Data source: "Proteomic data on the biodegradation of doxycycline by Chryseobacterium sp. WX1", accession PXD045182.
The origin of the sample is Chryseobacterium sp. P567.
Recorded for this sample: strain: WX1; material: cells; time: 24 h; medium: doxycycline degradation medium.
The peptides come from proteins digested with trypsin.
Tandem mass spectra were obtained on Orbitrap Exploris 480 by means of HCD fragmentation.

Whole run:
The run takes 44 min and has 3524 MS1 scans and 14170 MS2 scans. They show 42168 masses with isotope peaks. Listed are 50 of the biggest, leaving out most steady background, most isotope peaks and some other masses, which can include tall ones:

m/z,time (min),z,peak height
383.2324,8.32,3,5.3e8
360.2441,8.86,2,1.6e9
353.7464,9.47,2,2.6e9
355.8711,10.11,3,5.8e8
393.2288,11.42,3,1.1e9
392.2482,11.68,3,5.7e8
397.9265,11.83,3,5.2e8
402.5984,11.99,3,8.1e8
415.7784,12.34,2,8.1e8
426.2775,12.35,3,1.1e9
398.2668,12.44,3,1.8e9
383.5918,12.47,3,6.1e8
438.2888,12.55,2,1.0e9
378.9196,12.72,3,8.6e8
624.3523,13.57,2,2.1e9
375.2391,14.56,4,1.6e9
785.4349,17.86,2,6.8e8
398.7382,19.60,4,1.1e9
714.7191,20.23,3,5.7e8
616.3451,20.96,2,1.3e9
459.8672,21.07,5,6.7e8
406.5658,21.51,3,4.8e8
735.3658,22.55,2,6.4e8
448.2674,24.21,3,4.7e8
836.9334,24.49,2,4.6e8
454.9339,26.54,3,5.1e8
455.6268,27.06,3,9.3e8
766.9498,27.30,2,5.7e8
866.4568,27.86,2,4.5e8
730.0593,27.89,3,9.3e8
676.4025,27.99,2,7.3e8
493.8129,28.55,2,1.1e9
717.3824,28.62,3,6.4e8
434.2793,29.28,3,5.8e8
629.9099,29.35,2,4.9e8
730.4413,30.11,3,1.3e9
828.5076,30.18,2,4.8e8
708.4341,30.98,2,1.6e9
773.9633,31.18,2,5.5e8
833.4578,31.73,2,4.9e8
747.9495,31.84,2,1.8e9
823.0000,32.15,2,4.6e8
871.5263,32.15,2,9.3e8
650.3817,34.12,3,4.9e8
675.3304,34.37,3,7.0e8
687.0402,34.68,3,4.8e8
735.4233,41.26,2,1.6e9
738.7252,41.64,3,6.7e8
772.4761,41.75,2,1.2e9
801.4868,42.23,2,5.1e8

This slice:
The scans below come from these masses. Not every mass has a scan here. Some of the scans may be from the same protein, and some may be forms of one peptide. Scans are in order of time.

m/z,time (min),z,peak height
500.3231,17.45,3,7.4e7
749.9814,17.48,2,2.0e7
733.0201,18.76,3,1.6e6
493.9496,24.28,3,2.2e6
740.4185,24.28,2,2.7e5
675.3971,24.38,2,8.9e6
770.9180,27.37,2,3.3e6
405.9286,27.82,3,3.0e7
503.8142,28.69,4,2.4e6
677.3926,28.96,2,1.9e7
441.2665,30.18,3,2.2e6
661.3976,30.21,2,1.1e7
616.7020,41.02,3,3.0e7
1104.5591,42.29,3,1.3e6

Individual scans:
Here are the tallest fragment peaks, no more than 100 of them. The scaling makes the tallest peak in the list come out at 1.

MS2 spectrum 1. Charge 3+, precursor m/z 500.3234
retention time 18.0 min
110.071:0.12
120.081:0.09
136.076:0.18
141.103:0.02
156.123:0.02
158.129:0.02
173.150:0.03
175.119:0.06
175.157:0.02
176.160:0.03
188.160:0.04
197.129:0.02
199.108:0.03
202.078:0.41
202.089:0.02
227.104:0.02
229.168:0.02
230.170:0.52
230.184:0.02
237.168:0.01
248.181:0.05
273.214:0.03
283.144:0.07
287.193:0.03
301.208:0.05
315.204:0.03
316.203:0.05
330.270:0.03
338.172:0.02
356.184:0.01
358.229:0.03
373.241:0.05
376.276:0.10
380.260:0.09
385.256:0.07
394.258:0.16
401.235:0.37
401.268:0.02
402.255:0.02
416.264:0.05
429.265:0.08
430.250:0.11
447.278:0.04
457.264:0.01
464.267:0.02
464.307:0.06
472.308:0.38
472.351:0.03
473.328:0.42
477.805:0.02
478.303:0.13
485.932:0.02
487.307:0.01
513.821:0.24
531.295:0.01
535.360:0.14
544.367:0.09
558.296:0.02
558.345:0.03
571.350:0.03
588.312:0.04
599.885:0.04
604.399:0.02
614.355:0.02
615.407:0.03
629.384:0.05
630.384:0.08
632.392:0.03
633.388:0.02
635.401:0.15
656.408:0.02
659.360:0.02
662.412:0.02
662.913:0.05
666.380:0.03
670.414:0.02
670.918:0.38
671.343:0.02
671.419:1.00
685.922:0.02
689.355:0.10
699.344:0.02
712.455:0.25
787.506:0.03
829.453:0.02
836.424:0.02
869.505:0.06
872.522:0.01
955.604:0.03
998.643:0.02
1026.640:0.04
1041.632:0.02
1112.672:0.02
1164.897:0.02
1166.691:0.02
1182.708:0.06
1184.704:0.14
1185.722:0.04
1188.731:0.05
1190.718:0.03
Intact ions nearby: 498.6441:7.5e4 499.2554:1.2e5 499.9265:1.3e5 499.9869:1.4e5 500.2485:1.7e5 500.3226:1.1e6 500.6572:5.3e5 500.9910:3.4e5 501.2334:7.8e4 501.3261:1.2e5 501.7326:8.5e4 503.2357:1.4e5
Hits: {"[TMT6plex]-AEK[TMT6plex]PAAPK[TMT6plex]": "99%"}
What each peak is: 230.17 (tag ion) | 473.33 (y2) | 712.46 (y5) | 513.82 (b6^2) | 394.26 (b3^2) | 535.36 (y6^2) | 478.30 (b5^2) | 430.25 (b2) | 376.28 (y1) | 544.37 (y3) | 385.26 (b3-18^2) | 301.21 (b1) | 1026.64 (b6) | 599.89 (y7^2) | 273.21 (a1) | 615.41 (y4) | 955.60 (b5) | 787.51 (b3) | 402.26 (a2) | 998.64 (a6) | 237.17 (y2^2)

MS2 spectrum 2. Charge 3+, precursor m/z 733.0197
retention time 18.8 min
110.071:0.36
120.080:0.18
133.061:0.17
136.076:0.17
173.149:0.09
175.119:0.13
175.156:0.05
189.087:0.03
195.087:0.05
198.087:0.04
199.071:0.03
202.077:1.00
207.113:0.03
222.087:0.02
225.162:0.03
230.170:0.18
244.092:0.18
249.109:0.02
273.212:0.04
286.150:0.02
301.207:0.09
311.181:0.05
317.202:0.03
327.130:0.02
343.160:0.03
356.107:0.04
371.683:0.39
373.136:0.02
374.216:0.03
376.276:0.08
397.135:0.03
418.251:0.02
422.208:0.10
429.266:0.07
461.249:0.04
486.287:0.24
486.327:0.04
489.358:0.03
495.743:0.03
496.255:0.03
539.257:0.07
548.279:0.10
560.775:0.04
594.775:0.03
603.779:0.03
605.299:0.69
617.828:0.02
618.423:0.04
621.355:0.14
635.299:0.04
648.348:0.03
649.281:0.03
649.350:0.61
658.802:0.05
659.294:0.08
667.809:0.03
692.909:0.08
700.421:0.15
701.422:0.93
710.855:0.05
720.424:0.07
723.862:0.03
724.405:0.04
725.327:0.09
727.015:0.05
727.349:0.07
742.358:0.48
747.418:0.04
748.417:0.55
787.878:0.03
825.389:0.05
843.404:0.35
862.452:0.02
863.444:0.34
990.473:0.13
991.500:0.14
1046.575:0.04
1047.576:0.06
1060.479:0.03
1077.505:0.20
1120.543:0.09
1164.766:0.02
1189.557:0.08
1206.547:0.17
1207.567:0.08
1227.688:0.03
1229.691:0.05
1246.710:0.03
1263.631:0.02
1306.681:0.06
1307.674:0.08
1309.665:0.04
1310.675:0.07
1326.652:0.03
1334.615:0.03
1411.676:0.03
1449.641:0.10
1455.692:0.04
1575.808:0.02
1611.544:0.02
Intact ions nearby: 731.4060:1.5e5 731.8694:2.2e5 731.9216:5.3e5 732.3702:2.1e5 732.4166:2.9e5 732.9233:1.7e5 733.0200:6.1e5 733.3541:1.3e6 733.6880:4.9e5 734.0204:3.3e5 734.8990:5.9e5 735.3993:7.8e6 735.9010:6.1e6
Hits: {"[TMT6plex]-AQGYVN[Deamidated]QESFTHGSSAQR": "99%"}
What each peak is: 605.30 (y6) | 649.35 (b4) | 748.42 (b5) | 742.36 (y7) | 371.68 (y7^2) | 110.07 (imm H) | 843.40 (y8) | 863.44 (b6) | 486.29 (b3) | 1077.51 (y10) | 120.08 (imm F) | 230.17 (tag ion) | 244.09 (internal N[Deamidated]Q) | 1206.55 (y11) | 136.08 (imm Y) | 991.50 (b7) | 621.36 (a4) | 990.47 (y9) | 175.12 (y1) | 548.28 (y5) | 422.21 (y8^2) | 1449.64 (y13) | 725.33 (y13^2) | 1120.54 (b8) | 301.21 (b1) | 659.29 (y12-17^2) | 1207.57 (b9) | 1189.56 (b9-18) | 429.27 (b2) | 727.35 (precursor-17^3) | 720.42 (a5) | 539.26 (y10^2) | 825.39 (b13^2) | 658.80 (y12-18^2) | 195.09 (internal HG) | 727.02 (precursor-18^3) | 1455.69 (b11) | 461.25 (y4) | 273.21 (a1) | 343.16 (internal VN[Deamidated]Q) | 1334.62 (y12) | 1060.48 (y10-17) | 787.88 (b12-18^2) | 594.78 (y11-18^2) | 495.74 (y9^2) | 667.81 (y12^2) | 603.78 (y11^2) | 374.22 (y3) | 373.14 (internal N[Deamidated]QE) | 286.15 (y2-17)

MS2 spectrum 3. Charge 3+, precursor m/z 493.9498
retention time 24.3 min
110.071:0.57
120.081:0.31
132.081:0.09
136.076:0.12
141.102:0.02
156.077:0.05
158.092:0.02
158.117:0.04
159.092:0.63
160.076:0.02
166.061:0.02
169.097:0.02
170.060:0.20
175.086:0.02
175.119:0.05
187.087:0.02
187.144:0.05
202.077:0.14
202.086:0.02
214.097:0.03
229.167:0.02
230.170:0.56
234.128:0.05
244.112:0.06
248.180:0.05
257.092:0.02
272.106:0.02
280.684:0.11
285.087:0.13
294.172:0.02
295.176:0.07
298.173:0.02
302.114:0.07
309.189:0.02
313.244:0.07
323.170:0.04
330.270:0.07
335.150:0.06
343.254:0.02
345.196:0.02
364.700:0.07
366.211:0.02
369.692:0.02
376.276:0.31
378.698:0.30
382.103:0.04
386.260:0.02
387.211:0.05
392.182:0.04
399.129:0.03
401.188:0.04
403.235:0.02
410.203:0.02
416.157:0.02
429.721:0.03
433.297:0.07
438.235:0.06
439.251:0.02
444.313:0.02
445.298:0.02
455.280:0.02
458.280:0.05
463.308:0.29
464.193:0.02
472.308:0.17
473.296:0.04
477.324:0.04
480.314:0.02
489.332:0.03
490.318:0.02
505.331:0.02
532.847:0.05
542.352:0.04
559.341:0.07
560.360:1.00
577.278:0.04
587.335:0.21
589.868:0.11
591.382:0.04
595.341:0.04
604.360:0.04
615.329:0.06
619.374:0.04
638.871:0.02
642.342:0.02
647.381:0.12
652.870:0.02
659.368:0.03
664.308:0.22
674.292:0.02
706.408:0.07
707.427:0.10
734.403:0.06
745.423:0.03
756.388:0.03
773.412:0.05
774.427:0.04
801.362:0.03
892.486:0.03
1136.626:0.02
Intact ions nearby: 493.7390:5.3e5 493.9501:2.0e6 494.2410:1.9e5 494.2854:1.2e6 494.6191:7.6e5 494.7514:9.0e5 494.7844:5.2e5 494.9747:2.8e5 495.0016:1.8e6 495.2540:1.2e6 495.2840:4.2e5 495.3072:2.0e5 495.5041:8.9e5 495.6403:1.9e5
Hits: {"WDNK[TMT6plex]FPSK[TMT6plex]": "99%"}
What each peak is: 560.36 (y3) | 159.09 (imm W) | 230.17 (tag ion) | 376.28 (y1) | 120.08 (imm F) | 378.70 (b4-17^2) | 463.31 (y2) | 587.34 (internal DNK[TMT6plex]) | 472.31 (internal NK[TMT6plex]) | 647.38 (y7^2) | 280.68 (y3^2) | 589.87 (y6^2) | 707.43 (y4) | 302.11 (b2) | 734.40 (internal DNK[TMT6plex]F) | 532.85 (y5^2) | 387.21 (b4^2) | 773.41 (b4) | 619.37 (internal NK[TMT6plex]F) | 542.35 (y3-18) | 399.13 (b3-17) | 745.42 (a4) | 756.39 (b4-17) | 638.87 (y7-17^2) | 444.31 (internal NK[TMT6plex]-28) | 505.33 (internal K[TMT6plex]F) | 445.30 (y2-18) | 416.16 (b3)

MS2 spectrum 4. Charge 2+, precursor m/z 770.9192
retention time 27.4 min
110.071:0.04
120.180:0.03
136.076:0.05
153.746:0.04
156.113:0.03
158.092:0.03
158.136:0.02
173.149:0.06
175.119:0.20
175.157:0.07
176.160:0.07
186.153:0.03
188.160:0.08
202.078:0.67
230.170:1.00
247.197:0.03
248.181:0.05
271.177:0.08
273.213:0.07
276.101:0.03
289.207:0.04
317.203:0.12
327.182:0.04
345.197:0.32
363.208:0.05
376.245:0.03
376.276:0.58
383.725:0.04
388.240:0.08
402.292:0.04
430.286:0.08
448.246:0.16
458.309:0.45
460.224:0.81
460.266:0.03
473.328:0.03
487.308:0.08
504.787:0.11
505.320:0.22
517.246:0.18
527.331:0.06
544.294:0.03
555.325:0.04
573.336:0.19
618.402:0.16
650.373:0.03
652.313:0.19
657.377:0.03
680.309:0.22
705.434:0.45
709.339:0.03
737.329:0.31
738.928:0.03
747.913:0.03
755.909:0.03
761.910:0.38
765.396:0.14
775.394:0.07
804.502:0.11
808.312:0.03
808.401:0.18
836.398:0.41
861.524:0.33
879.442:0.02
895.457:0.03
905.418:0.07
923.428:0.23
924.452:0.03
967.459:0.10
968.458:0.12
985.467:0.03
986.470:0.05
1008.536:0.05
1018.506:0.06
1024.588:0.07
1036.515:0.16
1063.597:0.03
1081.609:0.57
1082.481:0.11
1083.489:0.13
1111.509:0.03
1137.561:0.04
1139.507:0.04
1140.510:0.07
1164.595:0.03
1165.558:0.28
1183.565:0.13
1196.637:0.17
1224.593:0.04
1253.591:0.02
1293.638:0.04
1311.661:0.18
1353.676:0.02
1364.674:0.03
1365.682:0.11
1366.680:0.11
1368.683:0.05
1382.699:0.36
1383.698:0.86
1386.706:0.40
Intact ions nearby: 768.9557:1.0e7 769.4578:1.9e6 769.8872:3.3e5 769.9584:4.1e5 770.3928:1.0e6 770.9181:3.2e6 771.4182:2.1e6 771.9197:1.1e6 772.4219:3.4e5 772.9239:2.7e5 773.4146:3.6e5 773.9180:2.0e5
Hits: {"[TMT6plex]-DN[Deamidated]GYGVSLEK[TMT6plex]": "99%"}
What each peak is: 230.17 (tag ion) | 460.22 (b2) | 376.28 (y1) | 1081.61 (y8) | 705.43 (y4) | 836.40 (b6) | 761.91 (precursor-18^2) | 861.52 (y6) | 345.20 (b1) | 737.33 (b5) | 1165.56 (b9) | 923.43 (b7) | 505.32 (y2) | 680.31 (b4) | 652.31 (a4) | 517.25 (b3) | 808.40 (a6) | 1196.64 (y9) | 618.40 (y3) | 1036.52 (b8) | 317.20 (a1) | 804.50 (y5) | 487.31 (y2-18) | 1024.59 (y7) | 905.42 (b7-18) | 1018.51 (b8-18) | 136.08 (imm Y) | 1137.56 (a9) | 1063.60 (y8-18) | 709.34 (a5)

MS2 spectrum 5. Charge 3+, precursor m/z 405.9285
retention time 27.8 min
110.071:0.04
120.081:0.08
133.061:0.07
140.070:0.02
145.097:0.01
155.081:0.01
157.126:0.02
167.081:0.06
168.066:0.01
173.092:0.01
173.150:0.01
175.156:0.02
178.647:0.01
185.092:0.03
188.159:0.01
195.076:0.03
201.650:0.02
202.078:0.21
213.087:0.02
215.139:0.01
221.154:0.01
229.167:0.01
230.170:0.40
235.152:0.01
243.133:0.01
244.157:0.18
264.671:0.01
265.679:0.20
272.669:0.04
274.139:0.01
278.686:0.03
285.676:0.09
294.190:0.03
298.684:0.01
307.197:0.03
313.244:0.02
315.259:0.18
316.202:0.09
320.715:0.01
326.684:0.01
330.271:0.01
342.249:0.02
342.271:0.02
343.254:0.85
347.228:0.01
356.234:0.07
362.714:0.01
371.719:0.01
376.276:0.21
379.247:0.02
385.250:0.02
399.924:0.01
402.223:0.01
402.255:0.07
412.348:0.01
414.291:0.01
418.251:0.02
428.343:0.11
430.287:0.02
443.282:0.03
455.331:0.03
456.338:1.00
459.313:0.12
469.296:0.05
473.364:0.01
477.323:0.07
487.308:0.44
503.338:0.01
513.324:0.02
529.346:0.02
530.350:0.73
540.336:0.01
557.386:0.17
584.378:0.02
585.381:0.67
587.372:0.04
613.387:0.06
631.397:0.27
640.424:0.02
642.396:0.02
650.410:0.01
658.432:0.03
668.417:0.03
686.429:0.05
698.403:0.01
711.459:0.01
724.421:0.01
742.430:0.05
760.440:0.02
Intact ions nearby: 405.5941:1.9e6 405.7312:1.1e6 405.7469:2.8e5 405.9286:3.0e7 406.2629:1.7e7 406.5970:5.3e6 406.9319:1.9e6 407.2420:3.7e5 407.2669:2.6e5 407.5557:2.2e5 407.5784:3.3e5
Hits: {"[TMT6plex]-LLETAT[Dehydrated]K[TMT6plex]": "70%", "none of these": "30%"}
What each peak is: 456.34 (b2) | 343.25 (b1) | 530.35 (y3) | 585.38 (b3) | 230.17 (tag ion) | 631.40 (y4) | 376.28 (y1) | 265.68 (y3^2) | 315.26 (a1) | 557.39 (a3) | 459.31 (y2) | 428.34 (a2) | 316.20 (y4^2) | 613.39 (y4-18) | 742.43 (y5-18) | 686.43 (b4) | 307.20 (y4-18^2) | 668.42 (b4-18) | 658.43 (a4) | 513.32 (y3-17) | 760.44 (y5) | 155.08 (internal AT[Dehydrated]) | 399.92 (precursor-18^3) | 145.10 (internal TA-28) | 221.15 (y2-18^2) | 173.09 (internal TA) | 371.72 (y5-18^2) | 215.14 (internal LE-28) | 243.13 (internal LE)

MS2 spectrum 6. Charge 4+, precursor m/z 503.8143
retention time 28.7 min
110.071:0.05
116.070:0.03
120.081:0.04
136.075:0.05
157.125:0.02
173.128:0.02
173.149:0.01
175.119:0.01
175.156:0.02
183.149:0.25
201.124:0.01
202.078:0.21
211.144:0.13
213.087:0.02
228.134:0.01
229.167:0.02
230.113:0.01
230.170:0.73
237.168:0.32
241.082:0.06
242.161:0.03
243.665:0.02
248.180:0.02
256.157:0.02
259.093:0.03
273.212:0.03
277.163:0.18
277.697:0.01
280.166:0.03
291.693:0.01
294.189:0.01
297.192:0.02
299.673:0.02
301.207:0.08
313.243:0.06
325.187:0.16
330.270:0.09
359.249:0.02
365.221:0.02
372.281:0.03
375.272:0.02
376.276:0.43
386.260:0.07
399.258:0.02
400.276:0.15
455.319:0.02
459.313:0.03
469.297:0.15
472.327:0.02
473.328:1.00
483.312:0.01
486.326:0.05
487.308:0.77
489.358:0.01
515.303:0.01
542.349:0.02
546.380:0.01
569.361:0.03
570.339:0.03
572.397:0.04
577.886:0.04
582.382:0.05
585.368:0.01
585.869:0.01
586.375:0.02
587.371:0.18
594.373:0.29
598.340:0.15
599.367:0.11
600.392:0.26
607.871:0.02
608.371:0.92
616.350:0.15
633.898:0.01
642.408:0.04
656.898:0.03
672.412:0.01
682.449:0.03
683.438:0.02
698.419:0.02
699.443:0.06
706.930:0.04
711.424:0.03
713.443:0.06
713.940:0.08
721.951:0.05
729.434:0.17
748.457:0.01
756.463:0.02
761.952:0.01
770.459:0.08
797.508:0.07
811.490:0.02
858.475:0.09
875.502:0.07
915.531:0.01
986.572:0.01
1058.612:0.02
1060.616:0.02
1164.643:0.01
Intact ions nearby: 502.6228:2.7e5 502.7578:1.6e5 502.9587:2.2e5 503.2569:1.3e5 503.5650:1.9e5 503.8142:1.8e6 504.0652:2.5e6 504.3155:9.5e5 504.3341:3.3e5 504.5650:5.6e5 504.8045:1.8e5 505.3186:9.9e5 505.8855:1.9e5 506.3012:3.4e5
Hits: {"[TMT6plex]-AVSIEEK[TMT6plex]PLNPK[TMT6plex]": "99%"}
What each peak is: 473.33 (y2) | 608.37 (b7^2) | 487.31 (b3) | 230.17 (tag ion) | 376.28 (y1) | 237.17 (y2^2) | 600.39 (b4) | 183.15 (internal PL-28) | 587.37 (y3) | 729.43 (b5) | 325.19 (internal PLN) | 469.30 (b3-18) | 400.28 (b2) | 598.34 (internal EEK[TMT6plex]-18) | 616.35 (internal EEK[TMT6plex]) | 211.14 (internal PL) | 599.37 (b7-18^2) | 858.48 (b6) | 770.46 (b10^2) | 301.21 (b1) | 713.94 (b9^2 M+1) | 797.51 (y5) | 241.08 (internal EE-18) | 713.44 (b9^2) | 582.38 (b4-18) | 642.41 (y7^2) | 706.93 (y8^2) | 572.40 (a4) | 577.89 (y6^2) | 711.42 (b5-18) | 570.34 (y3-17) | 656.90 (b8^2) | 569.36 (y3-18) | 372.28 (a2) | 273.21 (a1) | 259.09 (internal EE) | 459.31 (a3) | 682.45 (y4-18) | 173.13 (internal SI-28) | 455.32 (y2-18) | 399.26 (y5^2) | 359.25 (y1-17) | 698.42 (y8-17^2) | 633.90 (y7-17^2) | 761.95 (b10-17^2) | 228.13 (internal LN) | 294.19 (y3^2) | 201.12 (internal SI)

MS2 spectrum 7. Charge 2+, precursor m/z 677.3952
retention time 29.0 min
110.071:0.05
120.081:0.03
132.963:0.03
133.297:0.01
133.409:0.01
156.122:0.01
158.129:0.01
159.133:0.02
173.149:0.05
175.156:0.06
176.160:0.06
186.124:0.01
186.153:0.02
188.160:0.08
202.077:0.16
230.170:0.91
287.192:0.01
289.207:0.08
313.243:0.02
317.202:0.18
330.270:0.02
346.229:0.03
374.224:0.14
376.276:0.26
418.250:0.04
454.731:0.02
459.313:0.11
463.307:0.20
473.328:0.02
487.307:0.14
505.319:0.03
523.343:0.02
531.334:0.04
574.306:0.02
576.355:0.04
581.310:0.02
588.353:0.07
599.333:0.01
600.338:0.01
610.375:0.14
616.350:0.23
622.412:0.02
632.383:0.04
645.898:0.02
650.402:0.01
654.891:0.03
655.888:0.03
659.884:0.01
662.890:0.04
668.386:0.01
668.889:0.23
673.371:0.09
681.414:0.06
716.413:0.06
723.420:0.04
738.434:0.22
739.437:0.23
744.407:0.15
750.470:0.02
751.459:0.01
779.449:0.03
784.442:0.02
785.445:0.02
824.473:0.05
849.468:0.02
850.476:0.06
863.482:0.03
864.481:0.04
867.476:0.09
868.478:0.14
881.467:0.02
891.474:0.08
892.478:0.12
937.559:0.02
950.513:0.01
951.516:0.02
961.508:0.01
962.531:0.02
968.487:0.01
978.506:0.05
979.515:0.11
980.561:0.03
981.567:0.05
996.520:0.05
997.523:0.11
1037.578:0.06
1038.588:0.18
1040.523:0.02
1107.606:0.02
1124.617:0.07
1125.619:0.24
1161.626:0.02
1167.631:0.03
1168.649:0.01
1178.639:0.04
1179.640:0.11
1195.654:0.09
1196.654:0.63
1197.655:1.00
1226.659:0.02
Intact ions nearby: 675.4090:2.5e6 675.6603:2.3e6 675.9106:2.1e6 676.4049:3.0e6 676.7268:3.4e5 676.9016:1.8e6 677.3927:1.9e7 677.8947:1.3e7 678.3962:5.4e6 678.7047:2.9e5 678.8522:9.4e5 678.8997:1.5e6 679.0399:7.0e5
Hits: {"[TMT6plex]-SGLEGAFSK[TMT6plex]": "98%"}
What each peak is: 230.17 (tag ion) | 376.28 (y1) | 616.35 (b4) | 738.43 (y5) | 463.31 (y2) | 317.20 (b1) | 744.41 (b6) | 610.38 (y3) | 487.31 (b3) | 374.22 (b2) | 459.31 (a3) | 673.37 (b5) | 867.48 (y6) | 289.21 (a1) | 891.47 (b7) | 588.35 (a4) | 1037.58 (y8) | 716.41 (a6) | 681.41 (y4) | 978.51 (b8) | 120.08 (imm F) | 863.48 (a7) | 346.23 (a2) | 980.56 (y7) | 849.47 (y6-18) | 668.39 (precursor-18^2) | 950.51 (a8)

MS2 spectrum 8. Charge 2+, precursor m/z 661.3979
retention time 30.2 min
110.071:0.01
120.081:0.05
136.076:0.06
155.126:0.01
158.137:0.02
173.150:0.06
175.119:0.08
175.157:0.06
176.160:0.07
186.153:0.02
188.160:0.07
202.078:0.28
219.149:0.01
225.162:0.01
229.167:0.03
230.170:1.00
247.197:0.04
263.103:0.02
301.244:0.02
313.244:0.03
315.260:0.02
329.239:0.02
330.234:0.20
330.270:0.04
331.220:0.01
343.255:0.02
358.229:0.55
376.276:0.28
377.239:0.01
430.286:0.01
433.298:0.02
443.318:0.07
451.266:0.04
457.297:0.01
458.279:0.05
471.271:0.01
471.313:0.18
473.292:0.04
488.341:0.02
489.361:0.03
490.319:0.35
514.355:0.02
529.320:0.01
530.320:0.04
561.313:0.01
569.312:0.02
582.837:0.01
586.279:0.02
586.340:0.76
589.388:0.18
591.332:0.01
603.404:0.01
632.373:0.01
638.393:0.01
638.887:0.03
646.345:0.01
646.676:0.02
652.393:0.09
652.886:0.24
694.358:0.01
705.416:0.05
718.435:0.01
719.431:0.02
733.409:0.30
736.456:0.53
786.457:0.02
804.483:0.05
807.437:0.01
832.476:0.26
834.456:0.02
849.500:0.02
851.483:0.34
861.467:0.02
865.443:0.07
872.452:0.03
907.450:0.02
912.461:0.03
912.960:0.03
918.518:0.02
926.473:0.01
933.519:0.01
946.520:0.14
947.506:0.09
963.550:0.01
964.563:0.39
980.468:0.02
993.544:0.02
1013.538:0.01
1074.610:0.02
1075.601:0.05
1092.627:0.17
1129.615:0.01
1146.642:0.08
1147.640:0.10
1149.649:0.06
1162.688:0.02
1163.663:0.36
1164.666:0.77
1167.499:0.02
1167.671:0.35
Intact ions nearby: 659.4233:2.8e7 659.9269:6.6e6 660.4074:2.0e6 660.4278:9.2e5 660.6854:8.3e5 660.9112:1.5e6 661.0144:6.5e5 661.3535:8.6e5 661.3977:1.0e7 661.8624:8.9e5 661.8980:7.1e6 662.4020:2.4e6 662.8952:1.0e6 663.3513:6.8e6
Hits: {"[TMT6plex]-QIDFVNK[TMT6plex]": "99%"}
What each peak is: 230.17 (tag ion) | 586.34 (b3) | 358.23 (b1) | 736.46 (y4) | 964.56 (y6) | 490.32 (y2) | 851.48 (y5) | 733.41 (b4) | 376.28 (y1) | 832.48 (b5) | 652.89 (precursor-17^2) | 330.23 (a1) | 471.31 (b2) | 589.39 (y3) | 946.52 (b6) | 652.39 (precursor-18^2) | 443.32 (a2) | 120.08 (imm F) | 705.42 (a4) | 804.48 (a5) | 473.29 (y2-17) | 834.46 (y5-17) | 263.10 (internal DF) | 719.43 (y4-17) | 569.31 (b3-17)

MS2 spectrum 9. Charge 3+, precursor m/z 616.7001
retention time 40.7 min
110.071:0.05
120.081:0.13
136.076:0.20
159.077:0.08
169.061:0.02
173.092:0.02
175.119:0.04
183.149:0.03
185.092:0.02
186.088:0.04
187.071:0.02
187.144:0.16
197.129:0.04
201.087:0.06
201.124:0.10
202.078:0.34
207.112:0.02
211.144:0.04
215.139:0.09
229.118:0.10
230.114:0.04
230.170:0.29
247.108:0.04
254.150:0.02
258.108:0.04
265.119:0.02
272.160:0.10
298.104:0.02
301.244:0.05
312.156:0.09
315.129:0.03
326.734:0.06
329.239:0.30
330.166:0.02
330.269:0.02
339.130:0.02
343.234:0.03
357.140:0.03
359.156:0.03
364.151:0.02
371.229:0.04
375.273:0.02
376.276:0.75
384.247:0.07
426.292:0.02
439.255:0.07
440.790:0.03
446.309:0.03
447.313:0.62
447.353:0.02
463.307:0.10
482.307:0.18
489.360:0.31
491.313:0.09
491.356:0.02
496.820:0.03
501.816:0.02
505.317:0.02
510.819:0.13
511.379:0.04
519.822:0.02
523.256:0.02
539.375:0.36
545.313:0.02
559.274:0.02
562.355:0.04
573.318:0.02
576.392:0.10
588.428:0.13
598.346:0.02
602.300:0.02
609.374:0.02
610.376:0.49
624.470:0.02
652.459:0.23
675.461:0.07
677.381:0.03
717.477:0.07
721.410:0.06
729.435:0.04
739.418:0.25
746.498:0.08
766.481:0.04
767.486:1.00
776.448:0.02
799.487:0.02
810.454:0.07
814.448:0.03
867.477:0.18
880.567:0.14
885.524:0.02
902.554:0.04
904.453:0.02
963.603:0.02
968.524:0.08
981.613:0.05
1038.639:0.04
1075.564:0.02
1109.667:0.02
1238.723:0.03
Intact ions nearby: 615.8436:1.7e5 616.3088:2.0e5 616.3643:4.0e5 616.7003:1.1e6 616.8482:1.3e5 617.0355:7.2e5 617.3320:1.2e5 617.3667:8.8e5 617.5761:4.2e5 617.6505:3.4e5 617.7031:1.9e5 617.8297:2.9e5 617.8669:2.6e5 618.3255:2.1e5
Hits: {"[TMT6plex]-VPIIDITGAEYAK[TMT6plex]": "99%"}
What each peak is: 767.49 (b5) | 376.28 (y1) | 447.31 (y2) | 610.38 (y3) | 539.38 (b3) | 329.24 (b1) | 230.17 (tag ion) | 739.42 (y4) | 652.46 (b4) | 136.08 (imm Y) | 867.48 (y6) | 187.14 (internal IT-28) | 880.57 (b6) | 201.12 (internal ID-28) | 272.16 (internal ITG) | 229.12 (internal ID) | 215.14 (internal IT) | 312.16 (internal DIT-18) | 968.52 (y7) | 159.08 (internal TG) | 439.26 (internal PIID) | 810.45 (y5) | 201.09 (internal AE) | 721.41 (y4-18) | 981.61 (b7) | 301.24 (a1) | 230.11 (internal TGA) | 197.13 (internal IT-18) | 511.38 (a3) | 258.11 (internal GAE) | 211.14 (internal PI) | 1038.64 (b8) | 1238.72 (b10) | 183.15 (internal PI-28) | 359.16 (internal TGAE) | 1109.67 (b9) | 330.17 (internal DIT) | 963.60 (b7-18) | 426.29 (b2) | 254.15 (internal ITG-18) | 173.09 (internal AE-28) | 364.15 (internal AEY)

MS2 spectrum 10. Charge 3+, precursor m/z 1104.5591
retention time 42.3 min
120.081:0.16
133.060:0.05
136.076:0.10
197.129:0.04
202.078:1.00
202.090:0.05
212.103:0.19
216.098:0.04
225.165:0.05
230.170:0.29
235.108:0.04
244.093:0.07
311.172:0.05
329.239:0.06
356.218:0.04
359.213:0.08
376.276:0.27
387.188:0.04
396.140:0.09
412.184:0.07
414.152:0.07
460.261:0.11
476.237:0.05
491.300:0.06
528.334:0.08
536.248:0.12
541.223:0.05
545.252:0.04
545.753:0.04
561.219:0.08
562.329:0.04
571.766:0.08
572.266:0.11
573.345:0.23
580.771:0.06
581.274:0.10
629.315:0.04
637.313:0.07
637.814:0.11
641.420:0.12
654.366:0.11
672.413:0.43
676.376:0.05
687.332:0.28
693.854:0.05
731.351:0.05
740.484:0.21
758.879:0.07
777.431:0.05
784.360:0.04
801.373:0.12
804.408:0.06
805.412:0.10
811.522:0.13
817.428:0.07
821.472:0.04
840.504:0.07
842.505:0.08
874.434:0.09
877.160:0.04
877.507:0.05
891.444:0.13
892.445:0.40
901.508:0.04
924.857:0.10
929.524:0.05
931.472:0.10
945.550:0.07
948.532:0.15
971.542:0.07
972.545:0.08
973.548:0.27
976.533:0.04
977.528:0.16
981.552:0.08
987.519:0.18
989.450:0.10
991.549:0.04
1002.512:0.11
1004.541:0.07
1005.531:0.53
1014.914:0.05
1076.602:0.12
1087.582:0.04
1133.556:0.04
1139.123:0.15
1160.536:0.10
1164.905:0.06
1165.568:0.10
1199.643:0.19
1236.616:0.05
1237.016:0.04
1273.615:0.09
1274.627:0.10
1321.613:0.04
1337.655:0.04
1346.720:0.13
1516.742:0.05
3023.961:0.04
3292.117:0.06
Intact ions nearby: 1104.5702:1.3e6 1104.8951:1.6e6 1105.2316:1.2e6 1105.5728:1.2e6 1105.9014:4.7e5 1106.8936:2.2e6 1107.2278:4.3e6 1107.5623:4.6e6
Hits: {"[TMT6plex]-LANLVAGTDDFPNVGFNTAYANYYDK[TMT6plex]": "99%"}
What each peak is: 230.17 (tag ion) | 376.28 (y1) | 740.48 (b5) | 1199.64 (b10) | 120.08 (imm F) | 811.52 (b6) | 1346.72 (b11) | 641.42 (b4) | 654.37 (y3) | 1002.51 (y6) | 931.47 (y5) | 1165.57 (y7) | 136.08 (imm Y) | 528.33 (b3) | 817.43 (y4) | 491.30 (y2) | 1236.62 (y8) | 1337.66 (y9)

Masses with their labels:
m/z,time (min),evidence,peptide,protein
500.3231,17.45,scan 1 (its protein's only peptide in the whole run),[TMT6plex]-AEK[TMT6plex]PAAPK[TMT6plex],Uncharacterized protein (A0A411DPF7) (rests on one peptide)
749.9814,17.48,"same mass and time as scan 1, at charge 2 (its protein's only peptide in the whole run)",[TMT6plex]-AEK[TMT6plex]PAAPK[TMT6plex],Uncharacterized protein (A0A411DPF7) (rests on one peptide)
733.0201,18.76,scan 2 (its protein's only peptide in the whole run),[TMT6plex]-AQGYVN[Deamidated]QESFTHGSSAQR,Metalloprotease (A0A411DRP8) (rests on one peptide)
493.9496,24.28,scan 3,WDNK[TMT6plex]FPSK[TMT6plex],M1 family peptidase (A0A411DKA6)
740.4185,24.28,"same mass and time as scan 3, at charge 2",WDNK[TMT6plex]FPSK[TMT6plex],M1 family peptidase (A0A411DKA6)
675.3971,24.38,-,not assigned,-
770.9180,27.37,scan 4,[TMT6plex]-DN[Deamidated]GYGVSLEK[TMT6plex],M1 family peptidase (A0A411DKA6)
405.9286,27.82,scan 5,[TMT6plex]-LLETAT[Dehydrated]K[TMT6plex] (uncertain),"rfbA, if the peptide is right"
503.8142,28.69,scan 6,[TMT6plex]-AVSIEEK[TMT6plex]PLNPK[TMT6plex],rfbA
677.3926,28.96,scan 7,[TMT6plex]-SGLEGAFSK[TMT6plex],PASTA domain-containing protein (A0A411DSC3)
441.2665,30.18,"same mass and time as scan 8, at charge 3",[TMT6plex]-QIDFVNK[TMT6plex],M1 family peptidase (A0A411DKA6)
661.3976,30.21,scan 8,[TMT6plex]-QIDFVNK[TMT6plex],M1 family peptidase (A0A411DKA6)
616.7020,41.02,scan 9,[TMT6plex]-VPIIDITGAEYAK[TMT6plex],NADH-quinone oxidoreductase subunit F (A0A0N0IUK7)
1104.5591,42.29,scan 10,[TMT6plex]-LANLVAGTDDFPNVGFNTAYANYYDK[TMT6plex],bamD

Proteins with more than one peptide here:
- Scans 3, 4 and 8: 3 peptides of M1 family peptidase (EU348_06215, A0A411DKA6, Chryseobacterium indologenes). These scans cover residues 139-148, 467-474 and 682-688 of its 795 residues.